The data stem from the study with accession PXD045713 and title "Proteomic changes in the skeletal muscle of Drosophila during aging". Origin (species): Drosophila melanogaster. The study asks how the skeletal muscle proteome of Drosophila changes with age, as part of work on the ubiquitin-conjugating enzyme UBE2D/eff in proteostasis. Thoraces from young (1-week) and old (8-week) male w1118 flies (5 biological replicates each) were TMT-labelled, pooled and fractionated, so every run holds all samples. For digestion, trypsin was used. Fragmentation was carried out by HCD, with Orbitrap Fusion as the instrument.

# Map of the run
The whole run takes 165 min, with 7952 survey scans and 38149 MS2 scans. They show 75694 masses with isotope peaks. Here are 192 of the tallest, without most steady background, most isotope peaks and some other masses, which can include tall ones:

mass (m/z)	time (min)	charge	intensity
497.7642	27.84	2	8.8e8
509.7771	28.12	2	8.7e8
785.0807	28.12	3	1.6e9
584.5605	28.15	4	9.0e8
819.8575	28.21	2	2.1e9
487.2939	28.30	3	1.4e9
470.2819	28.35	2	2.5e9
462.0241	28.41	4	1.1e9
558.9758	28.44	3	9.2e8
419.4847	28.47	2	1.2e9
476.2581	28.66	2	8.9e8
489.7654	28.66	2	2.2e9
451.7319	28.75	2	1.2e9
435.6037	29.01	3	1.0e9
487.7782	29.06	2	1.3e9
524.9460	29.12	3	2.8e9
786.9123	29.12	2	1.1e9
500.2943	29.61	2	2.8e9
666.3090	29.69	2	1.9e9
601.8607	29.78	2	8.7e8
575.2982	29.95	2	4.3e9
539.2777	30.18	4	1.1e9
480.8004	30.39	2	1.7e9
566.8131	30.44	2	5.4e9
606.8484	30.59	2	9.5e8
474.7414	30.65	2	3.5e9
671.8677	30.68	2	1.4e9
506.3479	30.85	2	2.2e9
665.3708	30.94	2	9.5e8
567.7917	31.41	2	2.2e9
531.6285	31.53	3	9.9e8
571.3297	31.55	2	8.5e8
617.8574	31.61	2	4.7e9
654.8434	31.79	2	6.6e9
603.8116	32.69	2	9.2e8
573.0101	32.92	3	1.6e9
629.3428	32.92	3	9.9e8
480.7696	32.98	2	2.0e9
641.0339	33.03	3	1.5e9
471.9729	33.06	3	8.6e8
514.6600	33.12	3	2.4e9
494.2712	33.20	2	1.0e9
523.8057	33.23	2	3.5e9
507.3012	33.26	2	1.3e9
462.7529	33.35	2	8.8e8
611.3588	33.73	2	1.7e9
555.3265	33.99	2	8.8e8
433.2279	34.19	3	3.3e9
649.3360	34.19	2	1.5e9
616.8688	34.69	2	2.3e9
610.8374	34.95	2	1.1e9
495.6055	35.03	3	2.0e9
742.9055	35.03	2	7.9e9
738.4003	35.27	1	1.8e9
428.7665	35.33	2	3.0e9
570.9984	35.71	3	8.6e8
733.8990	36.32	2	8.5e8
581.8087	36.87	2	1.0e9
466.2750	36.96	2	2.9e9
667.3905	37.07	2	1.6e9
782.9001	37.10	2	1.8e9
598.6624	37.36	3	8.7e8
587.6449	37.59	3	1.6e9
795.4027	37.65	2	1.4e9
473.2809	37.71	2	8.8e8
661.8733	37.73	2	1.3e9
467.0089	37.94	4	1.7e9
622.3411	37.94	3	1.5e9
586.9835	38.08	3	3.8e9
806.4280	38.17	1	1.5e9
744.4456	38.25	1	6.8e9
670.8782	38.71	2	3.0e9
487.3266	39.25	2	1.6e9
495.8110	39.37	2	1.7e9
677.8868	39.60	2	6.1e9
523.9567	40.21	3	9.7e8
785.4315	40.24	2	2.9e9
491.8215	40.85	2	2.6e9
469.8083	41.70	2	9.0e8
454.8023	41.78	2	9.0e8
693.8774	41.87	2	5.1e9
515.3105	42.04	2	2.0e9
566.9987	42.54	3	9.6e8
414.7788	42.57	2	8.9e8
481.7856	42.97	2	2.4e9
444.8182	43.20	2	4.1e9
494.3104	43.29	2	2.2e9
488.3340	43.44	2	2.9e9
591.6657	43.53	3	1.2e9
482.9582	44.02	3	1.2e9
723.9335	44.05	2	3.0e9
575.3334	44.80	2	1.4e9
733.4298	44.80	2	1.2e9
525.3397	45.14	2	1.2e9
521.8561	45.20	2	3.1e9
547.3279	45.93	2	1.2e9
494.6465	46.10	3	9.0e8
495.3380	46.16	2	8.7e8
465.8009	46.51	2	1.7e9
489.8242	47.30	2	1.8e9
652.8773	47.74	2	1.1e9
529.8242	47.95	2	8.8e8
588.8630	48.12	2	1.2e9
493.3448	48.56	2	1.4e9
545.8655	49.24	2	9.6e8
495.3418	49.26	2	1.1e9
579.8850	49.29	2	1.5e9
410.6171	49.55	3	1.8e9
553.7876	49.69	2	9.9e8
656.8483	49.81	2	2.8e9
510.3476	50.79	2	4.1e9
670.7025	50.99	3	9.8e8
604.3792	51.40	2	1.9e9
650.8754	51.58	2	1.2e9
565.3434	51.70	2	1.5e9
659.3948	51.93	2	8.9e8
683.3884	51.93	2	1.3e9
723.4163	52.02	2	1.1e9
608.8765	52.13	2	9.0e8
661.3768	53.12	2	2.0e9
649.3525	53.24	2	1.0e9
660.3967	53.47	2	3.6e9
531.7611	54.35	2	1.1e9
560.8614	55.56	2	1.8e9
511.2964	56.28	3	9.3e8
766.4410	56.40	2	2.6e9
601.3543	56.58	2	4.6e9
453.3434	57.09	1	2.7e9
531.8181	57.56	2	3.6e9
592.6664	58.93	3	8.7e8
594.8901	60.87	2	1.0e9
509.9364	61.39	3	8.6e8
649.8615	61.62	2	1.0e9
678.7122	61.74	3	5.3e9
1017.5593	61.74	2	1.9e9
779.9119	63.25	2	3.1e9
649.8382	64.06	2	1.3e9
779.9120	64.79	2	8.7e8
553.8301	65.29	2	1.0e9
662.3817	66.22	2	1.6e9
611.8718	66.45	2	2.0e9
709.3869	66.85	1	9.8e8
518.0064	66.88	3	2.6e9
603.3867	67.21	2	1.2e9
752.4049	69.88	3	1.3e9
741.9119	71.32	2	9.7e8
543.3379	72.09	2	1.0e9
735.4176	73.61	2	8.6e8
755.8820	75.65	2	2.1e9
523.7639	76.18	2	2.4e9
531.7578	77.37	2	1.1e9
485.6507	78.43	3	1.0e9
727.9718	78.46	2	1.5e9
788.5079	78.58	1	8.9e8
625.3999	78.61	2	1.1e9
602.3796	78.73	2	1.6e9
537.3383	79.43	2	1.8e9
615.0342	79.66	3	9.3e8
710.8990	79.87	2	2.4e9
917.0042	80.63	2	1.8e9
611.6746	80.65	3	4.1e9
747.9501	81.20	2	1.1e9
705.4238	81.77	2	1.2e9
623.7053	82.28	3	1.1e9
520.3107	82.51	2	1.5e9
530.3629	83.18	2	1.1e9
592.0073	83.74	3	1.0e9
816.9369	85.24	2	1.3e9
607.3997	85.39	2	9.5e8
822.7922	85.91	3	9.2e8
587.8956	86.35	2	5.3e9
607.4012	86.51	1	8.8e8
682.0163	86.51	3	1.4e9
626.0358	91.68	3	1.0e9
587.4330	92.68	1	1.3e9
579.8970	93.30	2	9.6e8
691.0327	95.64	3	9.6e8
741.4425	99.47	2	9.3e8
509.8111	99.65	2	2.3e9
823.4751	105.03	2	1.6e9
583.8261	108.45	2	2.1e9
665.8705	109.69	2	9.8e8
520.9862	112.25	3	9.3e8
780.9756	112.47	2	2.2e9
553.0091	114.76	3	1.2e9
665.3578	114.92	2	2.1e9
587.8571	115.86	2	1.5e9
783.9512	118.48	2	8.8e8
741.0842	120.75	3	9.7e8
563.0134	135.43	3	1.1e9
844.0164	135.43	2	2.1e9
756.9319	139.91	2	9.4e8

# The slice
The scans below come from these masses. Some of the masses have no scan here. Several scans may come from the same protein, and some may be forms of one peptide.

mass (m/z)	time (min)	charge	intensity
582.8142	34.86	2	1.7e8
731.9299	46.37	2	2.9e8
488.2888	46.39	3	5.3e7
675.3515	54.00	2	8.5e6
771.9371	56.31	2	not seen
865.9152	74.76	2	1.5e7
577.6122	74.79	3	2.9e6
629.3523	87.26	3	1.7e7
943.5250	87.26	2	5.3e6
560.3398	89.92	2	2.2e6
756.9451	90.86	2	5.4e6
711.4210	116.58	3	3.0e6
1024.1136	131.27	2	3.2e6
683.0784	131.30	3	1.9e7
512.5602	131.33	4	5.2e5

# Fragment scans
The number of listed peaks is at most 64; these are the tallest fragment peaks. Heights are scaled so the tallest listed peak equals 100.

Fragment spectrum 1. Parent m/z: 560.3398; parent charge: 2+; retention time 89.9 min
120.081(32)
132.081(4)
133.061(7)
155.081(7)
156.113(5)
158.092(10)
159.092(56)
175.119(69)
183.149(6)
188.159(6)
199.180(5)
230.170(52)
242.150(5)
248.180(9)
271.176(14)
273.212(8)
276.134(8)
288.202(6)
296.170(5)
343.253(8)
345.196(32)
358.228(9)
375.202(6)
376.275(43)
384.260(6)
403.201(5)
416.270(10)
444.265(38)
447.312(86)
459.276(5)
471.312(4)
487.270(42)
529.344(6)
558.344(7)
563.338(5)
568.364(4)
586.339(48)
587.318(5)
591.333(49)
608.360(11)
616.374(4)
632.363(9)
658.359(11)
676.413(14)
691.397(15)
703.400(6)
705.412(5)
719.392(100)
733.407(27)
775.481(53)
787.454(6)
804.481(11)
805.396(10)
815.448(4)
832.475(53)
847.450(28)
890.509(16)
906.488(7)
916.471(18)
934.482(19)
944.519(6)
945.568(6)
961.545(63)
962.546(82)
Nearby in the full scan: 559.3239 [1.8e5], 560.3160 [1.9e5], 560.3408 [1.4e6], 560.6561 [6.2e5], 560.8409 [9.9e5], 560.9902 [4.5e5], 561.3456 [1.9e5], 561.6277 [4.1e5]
Shortlist:
1. [+229.1629]-DVFQLIR - 99%
From: Vacuolar protein sorting-associated protein 41 homolog (lt, Q7PL76)
Peak labels: 175.119 y1, 288.202 y2, 529.344 y4, 676.413 y5, 775.481 y6, 345.196 b1, 444.265 b2, 591.333 b3, 719.392 b4, 832.475 b5, 945.568 b6, 158.092 y1-NH3, 271.176 y2-NH3, 384.260 y3-NH3, 815.448 b5-NH3, 416.270 a2, 563.338 a3, 691.397 a4, 804.481 a5, 375.202 internal-VFQ, 120.081 immonium F, 230.170 tag ion

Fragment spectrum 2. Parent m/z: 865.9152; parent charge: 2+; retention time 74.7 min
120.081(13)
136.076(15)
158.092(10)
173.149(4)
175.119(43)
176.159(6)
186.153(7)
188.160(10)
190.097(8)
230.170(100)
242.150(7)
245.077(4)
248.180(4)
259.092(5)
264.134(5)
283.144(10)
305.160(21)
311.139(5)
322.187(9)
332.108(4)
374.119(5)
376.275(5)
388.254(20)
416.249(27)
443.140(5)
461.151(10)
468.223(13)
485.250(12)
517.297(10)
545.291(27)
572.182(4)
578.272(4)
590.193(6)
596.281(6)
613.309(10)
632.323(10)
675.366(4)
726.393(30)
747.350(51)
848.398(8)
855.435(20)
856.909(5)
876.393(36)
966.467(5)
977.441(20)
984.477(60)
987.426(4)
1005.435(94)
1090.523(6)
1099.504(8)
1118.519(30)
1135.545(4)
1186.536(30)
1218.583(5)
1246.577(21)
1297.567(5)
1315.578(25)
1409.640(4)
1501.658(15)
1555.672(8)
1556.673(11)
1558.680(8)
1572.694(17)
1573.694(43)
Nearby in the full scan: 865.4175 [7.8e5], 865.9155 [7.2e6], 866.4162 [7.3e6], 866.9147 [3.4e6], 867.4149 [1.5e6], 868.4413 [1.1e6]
Shortlist:
1. [+229.1629]-WESDEEIQYFR - 99%
From: N-acyl-aliphatic-L-amino acid amidohydrolase (Dmel\CG6465, Q9I7K3)
Peak labels: 175.119 y1, 322.187 y2, 485.250 y3, 613.309 y4, 726.393 y5, 855.435 y6, 984.477 y7, 1099.504 y8, 1186.536 y9, 1315.578 y10, 416.249 b1, 545.291 b2, 632.323 b3, 747.350 b4, 876.393 b5, 1005.435 b6, 1118.519 b7, 1246.577 b8, 1409.640 b9, 158.092 y1-NH3, 305.160 y2-NH3, 468.223 y3-NH3, 596.281 y4-NH3, 966.467 y7-H2O, 1297.567 y10-H2O, 987.426 b6-H2O, 388.254 a1, 517.297 a2, 848.398 a5, 977.441 a6, 1090.523 a7, 1218.583 a8, 856.909 precursor-H2O++, 242.150 internal-IQ, 245.077 internal-DE, 259.092 internal-EE, 283.144 internal-YF-CO, 311.139 internal-YF, 332.108 internal-ESD, 374.119 internal-DEE, 461.151 internal-ESDE, 120.081 immonium F, 136.076 immonium Y, 230.170 tag ion

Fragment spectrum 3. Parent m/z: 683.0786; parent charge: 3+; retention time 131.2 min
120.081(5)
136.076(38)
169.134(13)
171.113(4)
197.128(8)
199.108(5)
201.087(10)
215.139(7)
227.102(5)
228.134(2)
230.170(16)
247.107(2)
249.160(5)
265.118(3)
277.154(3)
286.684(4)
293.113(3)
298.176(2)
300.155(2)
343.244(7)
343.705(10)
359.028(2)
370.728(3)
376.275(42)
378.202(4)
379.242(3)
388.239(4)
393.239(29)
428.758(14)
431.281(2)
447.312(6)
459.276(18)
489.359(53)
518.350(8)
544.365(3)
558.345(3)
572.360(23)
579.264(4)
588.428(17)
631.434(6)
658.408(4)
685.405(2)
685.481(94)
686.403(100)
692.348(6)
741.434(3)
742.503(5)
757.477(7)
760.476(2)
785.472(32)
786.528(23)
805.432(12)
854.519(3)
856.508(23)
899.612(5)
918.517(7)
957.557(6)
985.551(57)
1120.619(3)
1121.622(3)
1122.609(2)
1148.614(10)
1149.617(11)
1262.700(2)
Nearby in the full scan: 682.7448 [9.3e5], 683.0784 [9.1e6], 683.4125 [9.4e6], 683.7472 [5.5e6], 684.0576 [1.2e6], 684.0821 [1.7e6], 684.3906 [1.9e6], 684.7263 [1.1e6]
Shortlist:
1. [+229.1629]-GTALNVAEYLTPVLK[+229.1629] - 99%
From: Ubiquitin-like-conjugating enzyme ATG3 (Atg3, Q9VVS6)
Peak labels: 376.275 y1, 489.359 y2, 588.428 y3, 685.481 y4, 343.244 y4++, 786.528 y5, 899.612 y6, 388.239 b2, 459.276 b3, 572.360 b4, 686.403 b5, 785.472 b6, 856.508 b7, 985.551 b8, 1148.614 b9, 431.281 a3, 544.365 a4, 658.408 a5, 757.477 a6, 957.557 a8, 1120.619 a9, 169.134 internal-PV-CO, 171.113 internal-VA, 197.128 internal-PV, 199.108 internal-TP, 201.087 internal-AE, 215.139 internal-LT, 228.134 internal-LN, 249.160 internal-YL-CO, 265.118 internal-EY-CO, 277.154 internal-YL, 293.113 internal-EY, 298.176 internal-TPV, 300.155 internal-VAE, 378.202 internal-YLT, 136.076 immonium Y, 230.170 tag ion, 1121.622 a9 13C, 1149.617 b9 13C
Probable co-eluting peptide: [+229.1629]-SM[+15.9949]DLLLFGAPELAAK[+229.1629], 3+, precursor 684.06. Ions: 447.312 y2, 518.350 y3, 579.264 b3, 631.434 y4, 692.348 b4, 760.476 y5, 805.432 b5, 918.517 b6, 1122.609 b8

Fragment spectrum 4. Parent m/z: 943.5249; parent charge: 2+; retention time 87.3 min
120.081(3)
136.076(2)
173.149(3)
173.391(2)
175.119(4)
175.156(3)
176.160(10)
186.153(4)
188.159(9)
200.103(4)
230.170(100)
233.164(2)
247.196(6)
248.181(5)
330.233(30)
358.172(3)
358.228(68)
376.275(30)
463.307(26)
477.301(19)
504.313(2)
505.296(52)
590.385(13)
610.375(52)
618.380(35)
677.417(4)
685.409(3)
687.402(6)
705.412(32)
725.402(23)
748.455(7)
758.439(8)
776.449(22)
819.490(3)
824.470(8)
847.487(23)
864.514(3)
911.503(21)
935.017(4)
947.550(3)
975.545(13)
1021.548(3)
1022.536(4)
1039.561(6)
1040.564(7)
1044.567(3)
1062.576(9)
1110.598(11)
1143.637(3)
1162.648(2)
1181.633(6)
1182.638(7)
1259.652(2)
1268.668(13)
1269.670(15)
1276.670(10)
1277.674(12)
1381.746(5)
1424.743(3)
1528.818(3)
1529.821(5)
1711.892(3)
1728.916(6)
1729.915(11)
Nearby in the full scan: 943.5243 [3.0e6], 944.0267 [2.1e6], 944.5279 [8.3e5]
Shortlist:
1. [+229.1629]-QFLSAAQSVDFSK[+229.1629] - 99%
From: Serpin 4 (Spn42Da, Q7K8Y5)
Peak labels: 376.275 y1, 463.307 y2, 610.375 y3, 725.402 y4, 824.470 y5, 911.503 y6, 1039.561 y7, 1110.598 y8, 1181.633 y9, 1268.668 y10, 1381.746 y11, 1528.818 y12, 358.228 b1, 505.296 b2, 618.380 b3, 705.412 b4, 776.449 b5, 847.487 b6, 975.545 b7, 1062.576 b8, 1276.670 b10, 1021.548 y7-H2O, 1022.536 y7-NH3, 687.402 b4-H2O, 758.439 b5-H2O, 1044.567 b8-H2O, 1143.637 b9-H2O, 1259.652 b10-NH3, 330.233 a1, 477.301 a2, 590.385 a3, 677.417 a4, 748.455 a5, 819.490 a6, 947.550 a7, 935.017 precursor-NH3++, 200.103 internal-AQ, 358.172 internal-SAAQ, 120.081 immonium F, 230.170 tag ion, 1040.564 y7 13C, 1182.638 y9 13C, 1269.670 y10 13C, 1277.674 b10 13C, 1529.821 y12 13C

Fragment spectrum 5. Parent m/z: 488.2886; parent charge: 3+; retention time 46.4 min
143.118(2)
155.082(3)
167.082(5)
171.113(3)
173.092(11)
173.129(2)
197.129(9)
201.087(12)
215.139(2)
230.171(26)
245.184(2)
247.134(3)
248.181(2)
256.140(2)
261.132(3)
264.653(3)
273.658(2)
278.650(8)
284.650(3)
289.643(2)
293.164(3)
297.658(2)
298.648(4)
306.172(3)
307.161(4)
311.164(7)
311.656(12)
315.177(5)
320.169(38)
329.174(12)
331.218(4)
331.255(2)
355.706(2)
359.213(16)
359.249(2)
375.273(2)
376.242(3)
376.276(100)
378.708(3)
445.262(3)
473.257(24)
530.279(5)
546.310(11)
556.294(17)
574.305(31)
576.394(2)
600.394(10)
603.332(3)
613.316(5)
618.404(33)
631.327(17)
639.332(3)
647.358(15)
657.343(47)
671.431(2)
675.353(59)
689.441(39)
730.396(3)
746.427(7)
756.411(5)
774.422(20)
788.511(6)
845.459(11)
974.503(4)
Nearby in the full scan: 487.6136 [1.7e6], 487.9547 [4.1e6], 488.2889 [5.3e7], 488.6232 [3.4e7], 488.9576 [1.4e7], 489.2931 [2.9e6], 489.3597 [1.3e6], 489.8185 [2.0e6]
Shortlist:
1. [+229.1629]-ENTTVAELK[+229.1629] - 99%
From: Elongin-B (EloB, O44226)
Peak labels: 376.276 y1, 245.184 y2++, 618.404 y3, 689.441 y4, 788.511 y5, 359.213 b1, 473.257 b2, 574.305 b3, 675.353 b4, 774.422 b5, 845.459 b6, 974.503 b7, 359.249 y1-NH3, 600.394 y3-H2O, 671.431 y4-H2O, 556.294 b3-H2O, 657.343 b4-H2O, 756.411 b5-H2O, 331.218 a1, 445.262 a2, 546.310 a3, 647.358 a4, 746.427 a5, 143.118 internal-VA-CO, 171.113 internal-VA, 173.092 internal-AE-CO, 201.087 internal-AE, 230.171 tag ion

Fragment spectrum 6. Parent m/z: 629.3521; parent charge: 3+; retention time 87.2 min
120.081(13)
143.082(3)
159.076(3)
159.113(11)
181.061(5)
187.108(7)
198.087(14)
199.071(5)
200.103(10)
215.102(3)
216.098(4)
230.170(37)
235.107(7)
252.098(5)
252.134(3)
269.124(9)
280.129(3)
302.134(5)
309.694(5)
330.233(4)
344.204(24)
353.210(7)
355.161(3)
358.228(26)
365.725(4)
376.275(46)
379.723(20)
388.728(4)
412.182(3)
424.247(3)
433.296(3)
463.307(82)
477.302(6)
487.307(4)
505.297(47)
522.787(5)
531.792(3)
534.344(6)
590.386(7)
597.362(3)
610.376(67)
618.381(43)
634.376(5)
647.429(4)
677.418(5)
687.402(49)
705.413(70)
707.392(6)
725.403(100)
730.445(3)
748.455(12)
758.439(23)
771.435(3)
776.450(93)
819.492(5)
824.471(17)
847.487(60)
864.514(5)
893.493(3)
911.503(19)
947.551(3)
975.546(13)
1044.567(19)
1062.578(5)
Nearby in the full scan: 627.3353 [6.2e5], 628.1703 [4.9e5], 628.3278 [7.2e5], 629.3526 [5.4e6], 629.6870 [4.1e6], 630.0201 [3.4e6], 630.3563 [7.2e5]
Same neutral mass as scan 4, in a different charge state and at about the same time. Recurring here: that scan's b7, b8, y1, y2, y3, y4, y5 and y6.
Shortlist:
1. [+229.1629]-QFLSAAQSVDFSK[+229.1629] - 99%
From: Serpin 4 (Spn42Da, Q7K8Y5)
Peak labels: 376.275 y1, 463.307 y2, 610.376 y3, 725.403 y4, 824.471 y5, 911.503 y6, 358.228 b1, 505.297 b2, 618.381 b3, 705.413 b4, 776.450 b5, 847.487 b6, 975.546 b7, 1062.578 b8, 707.392 y4-H2O, 893.493 y6-H2O, 687.402 b4-H2O, 758.439 b5-H2O, 1044.567 b8-H2O, 330.233 a1, 477.302 a2, 590.386 a3, 677.418 a4, 748.455 a5, 819.492 a6, 947.551 a7, 143.082 internal-AA, 159.076 internal-SA, 159.113 internal-SV-CO, 187.108 internal-SV, 198.087 internal-QS-H2O, 200.103 internal-AQ, 215.102 internal-VD, 216.098 internal-QS, 235.107 internal-FS, 302.134 internal-SVD, 120.081 immonium F, 230.170 tag ion

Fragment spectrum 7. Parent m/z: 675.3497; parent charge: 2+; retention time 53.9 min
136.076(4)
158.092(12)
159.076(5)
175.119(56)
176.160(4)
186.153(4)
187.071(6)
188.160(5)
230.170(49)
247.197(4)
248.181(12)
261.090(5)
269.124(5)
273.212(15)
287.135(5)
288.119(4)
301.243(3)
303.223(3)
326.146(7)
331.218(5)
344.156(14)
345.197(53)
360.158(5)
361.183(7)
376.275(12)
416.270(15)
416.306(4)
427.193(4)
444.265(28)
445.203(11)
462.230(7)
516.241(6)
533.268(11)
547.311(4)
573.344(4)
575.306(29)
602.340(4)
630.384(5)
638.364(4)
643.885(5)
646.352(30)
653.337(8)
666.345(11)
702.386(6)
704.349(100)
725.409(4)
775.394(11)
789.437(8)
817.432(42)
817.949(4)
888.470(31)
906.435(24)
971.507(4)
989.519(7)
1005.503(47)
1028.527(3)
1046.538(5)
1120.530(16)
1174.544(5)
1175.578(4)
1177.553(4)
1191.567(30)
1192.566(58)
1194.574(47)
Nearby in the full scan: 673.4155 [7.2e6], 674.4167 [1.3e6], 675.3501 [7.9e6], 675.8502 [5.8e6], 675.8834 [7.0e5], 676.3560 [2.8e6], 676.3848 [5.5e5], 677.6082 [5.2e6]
Shortlist:
1. [+229.1629]-DVMEIATGER - 99%
From: Angiotensin-converting enzyme (Ance-5, Q95U59)
Peak labels: 175.119 y1, 361.183 y3, 462.230 y4, 533.268 y5, 646.352 y6, 775.394 y7, 906.435 y8, 1005.503 y9, 345.197 b1, 444.265 b2, 575.306 b3, 704.349 b4, 817.432 b5, 888.470 b6, 989.519 b7, 1046.538 b8, 1175.578 b9, 158.092 y1-NH3, 287.135 y2-NH3, 344.156 y3-NH3, 445.203 y4-NH3, 516.241 y5-NH3, 971.507 b7-H2O, 1028.527 b8-H2O, 416.270 a2, 547.311 a3, 789.437 a5, 666.345 precursor-H2O++, 159.076 internal-TG, 187.071 internal-GE, 261.090 internal-ME, 288.119 internal-TGE, 360.158 internal-VME, 230.170 tag ion

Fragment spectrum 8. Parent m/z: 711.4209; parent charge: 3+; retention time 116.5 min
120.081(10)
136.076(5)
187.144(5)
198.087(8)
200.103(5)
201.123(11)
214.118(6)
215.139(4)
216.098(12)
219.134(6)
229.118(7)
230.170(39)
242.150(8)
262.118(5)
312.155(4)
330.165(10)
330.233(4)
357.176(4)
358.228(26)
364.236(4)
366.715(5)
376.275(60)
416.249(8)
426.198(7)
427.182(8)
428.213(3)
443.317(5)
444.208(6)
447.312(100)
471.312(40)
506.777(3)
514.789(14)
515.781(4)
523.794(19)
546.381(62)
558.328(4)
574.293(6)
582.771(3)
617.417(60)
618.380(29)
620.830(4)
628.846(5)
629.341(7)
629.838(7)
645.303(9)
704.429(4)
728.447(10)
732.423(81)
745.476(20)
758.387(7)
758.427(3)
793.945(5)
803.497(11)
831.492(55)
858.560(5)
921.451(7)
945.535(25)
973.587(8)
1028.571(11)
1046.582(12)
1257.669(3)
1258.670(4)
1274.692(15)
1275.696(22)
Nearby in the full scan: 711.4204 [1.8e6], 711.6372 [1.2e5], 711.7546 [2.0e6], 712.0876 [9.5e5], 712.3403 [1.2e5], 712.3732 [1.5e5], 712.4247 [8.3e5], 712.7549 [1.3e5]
Shortlist:
1. [+229.1629]-QIFNVNTLDLQAVAK[+229.1629] - 99%
From: Probable ATP-dependent RNA helicase pitchoune (pit, Q9VD51)
Peak labels: 376.275 y1, 447.312 y2, 546.381 y3, 617.417 y4, 745.476 y5, 858.560 y6, 973.587 y7, 358.228 b1, 471.312 b2, 618.380 b3, 732.423 b4, 831.492 b5, 945.535 b6, 1046.582 b7, 1274.692 b9, 728.447 y5-NH3, 1028.571 b7-H2O, 1257.669 b9-NH3, 330.233 a1, 443.317 a2, 704.429 a4, 803.497 a5, 187.144 internal-TL-CO, 198.087 internal-NT-H2O, 200.103 internal-QA, 201.123 internal-LD-CO, 214.118 internal-NV, 215.139 internal-TL, 216.098 internal-NT, 229.118 internal-LD, 242.150 internal-LQ, 262.118 internal-FN, 312.155 internal-TLD-H2O, 330.165 internal-TLD, 357.176 internal-DLQ, 428.213 internal-DLQA, 444.208 internal-NTLD, 120.081 immonium F, 230.170 tag ion, 1258.670 b9-NH3 13C, 1275.696 b9 13C

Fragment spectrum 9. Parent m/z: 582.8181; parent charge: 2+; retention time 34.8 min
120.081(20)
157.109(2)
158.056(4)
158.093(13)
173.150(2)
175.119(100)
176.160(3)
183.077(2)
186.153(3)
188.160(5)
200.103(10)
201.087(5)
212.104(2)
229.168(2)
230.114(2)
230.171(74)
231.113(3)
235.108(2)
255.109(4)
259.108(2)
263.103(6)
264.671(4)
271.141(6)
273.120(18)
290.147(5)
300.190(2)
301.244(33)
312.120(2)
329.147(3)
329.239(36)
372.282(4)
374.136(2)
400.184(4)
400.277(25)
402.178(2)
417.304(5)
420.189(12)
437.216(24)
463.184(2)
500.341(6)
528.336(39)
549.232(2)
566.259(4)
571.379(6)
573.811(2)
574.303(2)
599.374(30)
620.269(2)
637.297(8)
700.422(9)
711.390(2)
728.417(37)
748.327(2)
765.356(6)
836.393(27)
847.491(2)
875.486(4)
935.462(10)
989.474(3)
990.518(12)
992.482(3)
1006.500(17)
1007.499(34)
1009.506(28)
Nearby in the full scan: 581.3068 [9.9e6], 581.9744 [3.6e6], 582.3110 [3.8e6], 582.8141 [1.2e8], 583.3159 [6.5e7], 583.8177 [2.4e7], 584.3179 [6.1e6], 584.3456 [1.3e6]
Shortlist:
1. [+229.1629]-VAQAEFDR - 90%
From: Endophilin B, isoform A (EndoB, Q8SYD9)
Peak labels: 175.119 y1, 290.147 y2, 437.216 y3, 566.259 y4, 637.297 y5, 765.356 y6, 836.393 y7, 329.239 b1, 400.277 b2, 528.336 b3, 599.374 b4, 728.417 b5, 875.486 b6, 990.518 b7, 157.109 y1-H2O, 158.093 y1-NH3, 273.120 y2-NH3, 420.189 y3-NH3, 549.232 y4-NH3, 620.269 y5-NH3, 748.327 y6-NH3, 711.390 b5-NH3, 301.244 a1, 372.282 a2, 500.341 a3, 571.379 a4, 700.422 a5, 847.491 a6, 573.811 precursor-H2O++, 574.303 precursor-NH3++, 183.077 internal-AE-H2O, 200.103 internal-AQ, 201.087 internal-AE, 235.108 internal-FD-CO, 263.103 internal-FD, 271.141 internal-AQA, 329.147 internal-QAE, 400.184 internal-AQAE, 463.184 internal-AEFD, 120.081 immonium F, 230.171 tag ion

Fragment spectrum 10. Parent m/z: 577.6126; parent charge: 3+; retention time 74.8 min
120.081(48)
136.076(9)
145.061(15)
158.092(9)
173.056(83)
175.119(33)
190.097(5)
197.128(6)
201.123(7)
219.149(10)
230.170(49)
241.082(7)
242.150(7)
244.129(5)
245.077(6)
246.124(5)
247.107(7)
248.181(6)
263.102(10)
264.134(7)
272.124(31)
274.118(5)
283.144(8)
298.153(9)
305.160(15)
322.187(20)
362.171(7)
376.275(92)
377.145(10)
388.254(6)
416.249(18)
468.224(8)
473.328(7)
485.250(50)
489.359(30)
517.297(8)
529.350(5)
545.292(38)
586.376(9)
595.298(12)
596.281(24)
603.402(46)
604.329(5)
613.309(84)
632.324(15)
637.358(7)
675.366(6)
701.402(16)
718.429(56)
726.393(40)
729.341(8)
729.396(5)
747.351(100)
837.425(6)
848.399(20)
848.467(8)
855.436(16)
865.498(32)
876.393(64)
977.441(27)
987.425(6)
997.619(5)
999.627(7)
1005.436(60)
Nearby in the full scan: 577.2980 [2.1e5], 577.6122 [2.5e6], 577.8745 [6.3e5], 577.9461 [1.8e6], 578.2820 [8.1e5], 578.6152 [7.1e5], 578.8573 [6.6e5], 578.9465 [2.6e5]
The same neutral mass as scan 2, in a different charge state and at about the same time. The peaks in common include scan 2's b5, b6, y1, y2, y3, y4, y5 and y6.
Shortlist:
1. [+229.1629]-WESDEEIQYFR - 99%
From: N-acyl-aliphatic-L-amino acid amidohydrolase (Dmel\CG6465, Q9I7K3)
Peak labels: 175.119 y1, 322.187 y2, 485.250 y3, 613.309 y4, 726.393 y5, 855.436 y6, 416.249 b1, 545.292 b2, 632.324 b3, 747.351 b4, 876.393 b5, 1005.436 b6, 158.092 y1-NH3, 305.160 y2-NH3, 468.224 y3-NH3, 595.298 y4-H2O, 596.281 y4-NH3, 837.425 y6-H2O, 729.341 b4-H2O, 987.425 b6-H2O, 388.254 a1, 517.297 a2, 604.329 a3, 848.399 a5, 977.441 a6, 242.150 internal-IQ, 245.077 internal-DE, 120.081 immonium F, 136.076 immonium Y, 230.170 tag ion

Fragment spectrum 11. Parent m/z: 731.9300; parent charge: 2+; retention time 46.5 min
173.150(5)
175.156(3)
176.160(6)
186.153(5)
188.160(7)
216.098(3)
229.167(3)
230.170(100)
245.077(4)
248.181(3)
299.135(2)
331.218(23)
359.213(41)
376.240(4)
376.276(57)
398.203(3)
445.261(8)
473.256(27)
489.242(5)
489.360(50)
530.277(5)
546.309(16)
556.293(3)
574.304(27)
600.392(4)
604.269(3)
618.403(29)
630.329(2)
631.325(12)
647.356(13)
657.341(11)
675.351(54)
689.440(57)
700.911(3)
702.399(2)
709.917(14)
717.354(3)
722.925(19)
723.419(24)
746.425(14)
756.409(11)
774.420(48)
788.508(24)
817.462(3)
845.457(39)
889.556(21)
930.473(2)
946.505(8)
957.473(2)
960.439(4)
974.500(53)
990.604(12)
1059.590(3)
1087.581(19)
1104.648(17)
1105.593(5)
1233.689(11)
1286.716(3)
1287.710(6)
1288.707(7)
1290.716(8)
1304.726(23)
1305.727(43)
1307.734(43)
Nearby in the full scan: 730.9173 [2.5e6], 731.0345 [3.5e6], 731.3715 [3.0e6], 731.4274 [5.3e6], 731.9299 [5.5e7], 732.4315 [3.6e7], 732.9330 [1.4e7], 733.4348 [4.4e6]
The same neutral mass as scan 5, in a different charge state and at about the same time. The peaks in common include that scan's b4, b5, b6, b7, y1, y3, y4 and y5.
Shortlist:
1. [+229.1629]-ENTTVAELK[+229.1629] - 99%
From: Elongin-B (EloB, O44226)
Peak labels: 376.276 y1, 489.360 y2, 618.403 y3, 689.440 y4, 788.508 y5, 889.556 y6, 990.604 y7, 1104.648 y8, 359.213 b1, 473.256 b2, 574.304 b3, 675.351 b4, 774.420 b5, 845.457 b6, 974.500 b7, 1087.581 b8, 600.392 y3-H2O, 556.293 b3-H2O, 657.341 b4-H2O, 756.409 b5-H2O, 957.473 b7-NH3, 331.218 a1, 445.261 a2, 546.309 a3, 647.356 a4, 746.425 a5, 817.462 a6, 946.505 a7, 1059.590 a8, 722.925 precursor-H2O++, 723.419 precursor-NH3++, 216.098 internal-NT, 230.170 tag ion

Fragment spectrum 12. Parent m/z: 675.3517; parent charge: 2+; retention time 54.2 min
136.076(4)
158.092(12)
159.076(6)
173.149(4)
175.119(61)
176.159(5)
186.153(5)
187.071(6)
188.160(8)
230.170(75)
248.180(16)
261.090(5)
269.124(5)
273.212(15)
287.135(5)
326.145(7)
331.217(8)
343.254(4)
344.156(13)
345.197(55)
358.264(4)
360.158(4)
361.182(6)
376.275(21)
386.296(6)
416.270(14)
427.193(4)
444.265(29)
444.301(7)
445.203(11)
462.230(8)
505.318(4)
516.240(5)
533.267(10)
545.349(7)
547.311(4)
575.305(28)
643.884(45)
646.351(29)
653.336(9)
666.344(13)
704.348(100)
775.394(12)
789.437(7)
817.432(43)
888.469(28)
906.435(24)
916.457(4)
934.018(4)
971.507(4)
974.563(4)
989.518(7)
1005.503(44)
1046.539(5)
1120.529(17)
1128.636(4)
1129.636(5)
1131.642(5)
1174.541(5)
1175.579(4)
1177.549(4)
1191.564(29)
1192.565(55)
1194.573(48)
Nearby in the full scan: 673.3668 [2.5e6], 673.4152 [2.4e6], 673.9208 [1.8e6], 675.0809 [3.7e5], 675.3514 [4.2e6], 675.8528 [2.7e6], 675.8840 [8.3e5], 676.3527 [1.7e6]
Same precursor as scan 7 and at about the same time. Shared peaks include that scan's y1, y3, y4, y5, y6, y7, y8 and y9.
Shortlist:
1. [+229.1629]-DVMEIATGER - 99%
From: Angiotensin-converting enzyme (Ance-5, Q95U59)
Peak labels: 175.119 y1, 361.182 y3, 462.230 y4, 533.267 y5, 646.351 y6, 775.394 y7, 906.435 y8, 1005.503 y9, 345.197 b1, 444.265 b2, 575.305 b3, 704.348 b4, 817.432 b5, 888.469 b6, 989.518 b7, 1046.539 b8, 1175.579 b9, 158.092 y1-NH3, 287.135 y2-NH3, 344.156 y3-NH3, 445.203 y4-NH3, 516.240 y5-NH3, 971.507 b7-H2O, 416.270 a2, 547.311 a3, 789.437 a5, 666.344 precursor-H2O++, 159.076 internal-TG, 187.071 internal-GE, 261.090 internal-ME, 360.158 internal-VME, 230.170 tag ion

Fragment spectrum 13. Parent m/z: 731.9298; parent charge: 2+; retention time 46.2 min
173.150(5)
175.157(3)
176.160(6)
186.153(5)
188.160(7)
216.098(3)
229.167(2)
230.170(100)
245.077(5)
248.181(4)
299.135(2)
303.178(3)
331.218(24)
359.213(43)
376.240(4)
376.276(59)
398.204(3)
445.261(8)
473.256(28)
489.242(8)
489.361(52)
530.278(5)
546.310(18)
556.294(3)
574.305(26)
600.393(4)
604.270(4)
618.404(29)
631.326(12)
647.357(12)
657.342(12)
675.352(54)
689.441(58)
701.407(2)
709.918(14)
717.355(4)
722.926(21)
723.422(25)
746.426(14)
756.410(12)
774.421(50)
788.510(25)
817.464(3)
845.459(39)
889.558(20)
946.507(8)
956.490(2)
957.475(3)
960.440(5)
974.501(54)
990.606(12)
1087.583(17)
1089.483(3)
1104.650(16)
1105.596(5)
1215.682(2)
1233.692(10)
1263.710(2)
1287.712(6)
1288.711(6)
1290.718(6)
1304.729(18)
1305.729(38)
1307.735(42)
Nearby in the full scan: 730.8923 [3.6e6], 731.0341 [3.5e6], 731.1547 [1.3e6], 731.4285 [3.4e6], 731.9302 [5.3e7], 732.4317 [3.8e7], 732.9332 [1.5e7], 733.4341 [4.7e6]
The same precursor as scan 11 and at about the same time. Shared peaks include scan 11's y1, y2, y3, y4, y5, y6, y7 and y8.
Shortlist:
1. [+229.1629]-ENTTVAELK[+229.1629] - 99%
From: Elongin-B (EloB, O44226)
Peak labels: 376.276 y1, 489.361 y2, 618.404 y3, 689.441 y4, 788.510 y5, 889.558 y6, 990.606 y7, 1104.650 y8, 359.213 b1, 473.256 b2, 574.305 b3, 675.352 b4, 774.421 b5, 845.459 b6, 974.501 b7, 1087.583 b8, 600.393 y3-H2O, 556.294 b3-H2O, 657.342 b4-H2O, 756.410 b5-H2O, 956.490 b7-H2O, 957.475 b7-NH3, 331.218 a1, 445.261 a2, 546.310 a3, 647.357 a4, 746.426 a5, 817.464 a6, 946.507 a7, 722.926 precursor-H2O++, 723.422 precursor-NH3++, 216.098 internal-NT, 230.170 tag ion

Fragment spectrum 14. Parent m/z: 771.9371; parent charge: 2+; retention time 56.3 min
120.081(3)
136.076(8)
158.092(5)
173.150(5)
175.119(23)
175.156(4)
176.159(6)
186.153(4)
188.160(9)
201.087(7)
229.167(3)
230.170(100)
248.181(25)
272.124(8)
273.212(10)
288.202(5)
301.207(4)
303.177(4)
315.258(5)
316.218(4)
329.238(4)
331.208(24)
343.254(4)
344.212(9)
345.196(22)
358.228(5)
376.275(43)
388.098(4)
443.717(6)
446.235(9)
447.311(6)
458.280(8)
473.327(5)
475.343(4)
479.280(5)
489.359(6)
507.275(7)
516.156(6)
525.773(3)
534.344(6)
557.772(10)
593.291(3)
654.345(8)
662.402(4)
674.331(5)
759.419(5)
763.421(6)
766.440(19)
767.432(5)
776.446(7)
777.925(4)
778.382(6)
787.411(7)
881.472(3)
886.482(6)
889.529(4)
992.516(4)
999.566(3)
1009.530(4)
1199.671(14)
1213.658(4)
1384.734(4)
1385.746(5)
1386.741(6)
Shortlist:
1. [+229.1629]-NYFLNQSAK[+229.1629] - 99%
From: Probable ATP-dependent RNA helicase pitchoune (pit, Q9VD51)
Peak labels: 376.275 y1, 447.311 y2, 534.344 y3, 662.402 y4, 776.446 y5, 889.529 y6, 1199.671 y8, 344.212 b1, 507.275 b2, 654.345 b3, 767.432 b4, 881.472 b5, 1009.530 b6, 759.419 y5-NH3, 316.218 a1, 479.280 a2, 763.421 precursor-NH3++, 120.081 immonium F, 136.076 immonium Y, 230.170 tag ion

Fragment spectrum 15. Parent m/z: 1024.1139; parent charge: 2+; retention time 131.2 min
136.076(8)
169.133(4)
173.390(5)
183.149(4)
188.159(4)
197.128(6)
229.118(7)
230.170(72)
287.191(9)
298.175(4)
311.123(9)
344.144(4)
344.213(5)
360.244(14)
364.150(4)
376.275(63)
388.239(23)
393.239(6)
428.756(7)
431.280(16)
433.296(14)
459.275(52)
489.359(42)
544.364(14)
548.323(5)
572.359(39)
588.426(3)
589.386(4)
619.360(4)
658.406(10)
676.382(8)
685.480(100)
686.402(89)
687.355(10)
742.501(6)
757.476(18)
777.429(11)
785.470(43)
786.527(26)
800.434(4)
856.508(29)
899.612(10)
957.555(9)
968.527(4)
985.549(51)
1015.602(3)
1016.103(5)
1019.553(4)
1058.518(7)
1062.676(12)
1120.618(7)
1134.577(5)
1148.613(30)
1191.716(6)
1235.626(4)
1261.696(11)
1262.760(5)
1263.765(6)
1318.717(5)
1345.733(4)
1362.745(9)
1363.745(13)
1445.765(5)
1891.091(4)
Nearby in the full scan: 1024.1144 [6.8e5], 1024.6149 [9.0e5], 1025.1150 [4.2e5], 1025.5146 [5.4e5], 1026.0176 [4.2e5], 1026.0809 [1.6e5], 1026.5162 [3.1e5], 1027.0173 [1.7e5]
Same neutral mass as scan 3, at another charge and at about the same time. Shared peaks include that scan's b8, b9, y1, y2, y3, y4, y5 and y6.
Shortlist:
1. [+229.1629]-GTALNVAEYLTPVLK[+229.1629] - 99%
From: Ubiquitin-like-conjugating enzyme ATG3 (Atg3, Q9VVS6)
Peak labels: 376.275 y1, 489.359 y2, 588.426 y3, 685.480 y4, 786.527 y5, 899.612 y6, 1062.676 y7, 1191.716 y8, 1262.760 y9, 287.191 b1, 388.239 b2, 459.275 b3, 572.359 b4, 686.402 b5, 785.470 b6, 856.508 b7, 985.549 b8, 1148.613 b9, 1261.696 b10, 1362.745 b11, 968.527 b8-NH3, 360.244 a2, 431.280 a3, 544.364 a4, 658.406 a5, 757.476 a6, 957.555 a8, 1120.618 a9, 1015.602 precursor-NH3++, 169.133 internal-PV-CO, 197.128 internal-PV, 298.175 internal-TPV, 364.150 internal-AEY, 136.076 immonium Y, 230.170 tag ion, 1016.103 precursor-NH3++ 13C, 1263.765 y9 13C, 1363.745 b11 13C

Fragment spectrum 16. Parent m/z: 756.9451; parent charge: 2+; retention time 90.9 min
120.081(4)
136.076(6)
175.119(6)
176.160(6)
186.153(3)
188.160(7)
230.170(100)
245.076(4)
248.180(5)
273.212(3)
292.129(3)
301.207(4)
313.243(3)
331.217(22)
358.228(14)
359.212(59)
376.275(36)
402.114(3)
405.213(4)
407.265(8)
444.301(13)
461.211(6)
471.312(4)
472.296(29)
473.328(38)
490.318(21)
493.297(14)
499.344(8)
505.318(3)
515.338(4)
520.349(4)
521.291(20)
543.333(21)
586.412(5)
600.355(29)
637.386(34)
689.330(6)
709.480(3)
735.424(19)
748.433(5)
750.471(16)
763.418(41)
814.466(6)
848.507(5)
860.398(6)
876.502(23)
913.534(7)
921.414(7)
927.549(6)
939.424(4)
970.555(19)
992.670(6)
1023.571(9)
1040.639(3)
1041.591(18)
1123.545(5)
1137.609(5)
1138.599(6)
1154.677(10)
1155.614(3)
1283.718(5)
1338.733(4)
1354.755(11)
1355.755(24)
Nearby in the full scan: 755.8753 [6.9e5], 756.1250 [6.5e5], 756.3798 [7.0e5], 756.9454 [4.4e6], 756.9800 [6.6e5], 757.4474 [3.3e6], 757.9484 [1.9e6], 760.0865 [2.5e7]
Shortlist:
1. [+229.1629]-FLFLQYPSIR - 25%
From: RE27943p (CG17658, Q8SYY5), if the peptide is right
Peak labels: 175.119 y1, 472.296 y4, 763.418 y6, 876.502 y7, 1023.571 y8, 490.318 b2, 637.386 b3, 750.471 b4, 1041.591 b6, 748.433 precursor-NH3++, 405.213 internal-LQY, 120.081 immonium F, 136.076 immonium Y, 230.170 tag ion

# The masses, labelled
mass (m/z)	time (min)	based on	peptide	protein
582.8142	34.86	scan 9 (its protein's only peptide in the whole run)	[+229.1629]-VAQAEFDR	EndoB (rests on one peptide)
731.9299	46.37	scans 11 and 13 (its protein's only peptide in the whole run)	[+229.1629]-ENTTVAELK[+229.1629]	EloB (rests on one peptide)
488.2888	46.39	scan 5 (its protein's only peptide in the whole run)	[+229.1629]-ENTTVAELK[+229.1629]	EloB (rests on one peptide)
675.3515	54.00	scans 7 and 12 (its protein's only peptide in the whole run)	[+229.1629]-DVMEIATGER	Ance-5 (rests on one peptide)
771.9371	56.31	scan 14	[+229.1629]-NYFLNQSAK[+229.1629]	pit
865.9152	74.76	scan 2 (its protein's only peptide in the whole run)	[+229.1629]-WESDEEIQYFR	N-acyl-aliphatic-L-amino acid amidohydrolase (Q9I7K3) (rests on one peptide)
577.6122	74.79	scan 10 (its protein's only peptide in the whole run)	[+229.1629]-WESDEEIQYFR	N-acyl-aliphatic-L-amino acid amidohydrolase (Q9I7K3) (rests on one peptide)
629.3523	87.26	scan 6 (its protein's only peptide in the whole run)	[+229.1629]-QFLSAAQSVDFSK[+229.1629]	Spn42Da (rests on one peptide)
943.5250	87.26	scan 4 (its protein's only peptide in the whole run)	[+229.1629]-QFLSAAQSVDFSK[+229.1629]	Spn42Da (rests on one peptide)
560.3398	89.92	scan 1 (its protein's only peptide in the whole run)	[+229.1629]-DVFQLIR	lt (rests on one peptide)
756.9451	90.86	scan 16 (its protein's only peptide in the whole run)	[+229.1629]-FLFLQYPSIR (only a guess)	RE27943p (Q8SYY5), if the peptide is right (rests on one peptide)
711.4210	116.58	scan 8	[+229.1629]-QIFNVNTLDLQAVAK[+229.1629]	pit
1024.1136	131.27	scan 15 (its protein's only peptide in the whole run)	[+229.1629]-GTALNVAEYLTPVLK[+229.1629]	Atg3 (rests on one peptide)
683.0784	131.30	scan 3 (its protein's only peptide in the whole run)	[+229.1629]-GTALNVAEYLTPVLK[+229.1629]	Atg3 (rests on one peptide)
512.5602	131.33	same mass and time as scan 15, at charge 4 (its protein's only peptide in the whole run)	[+229.1629]-GTALNVAEYLTPVLK[+229.1629]	Atg3 (rests on one peptide)

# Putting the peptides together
- Scans 8 and 14: 2 peptides of Probable ATP-dependent RNA helicase pitchoune (pit, Q9VD51). These scans cover residues 580-588 and 605-619 of its 680 residues.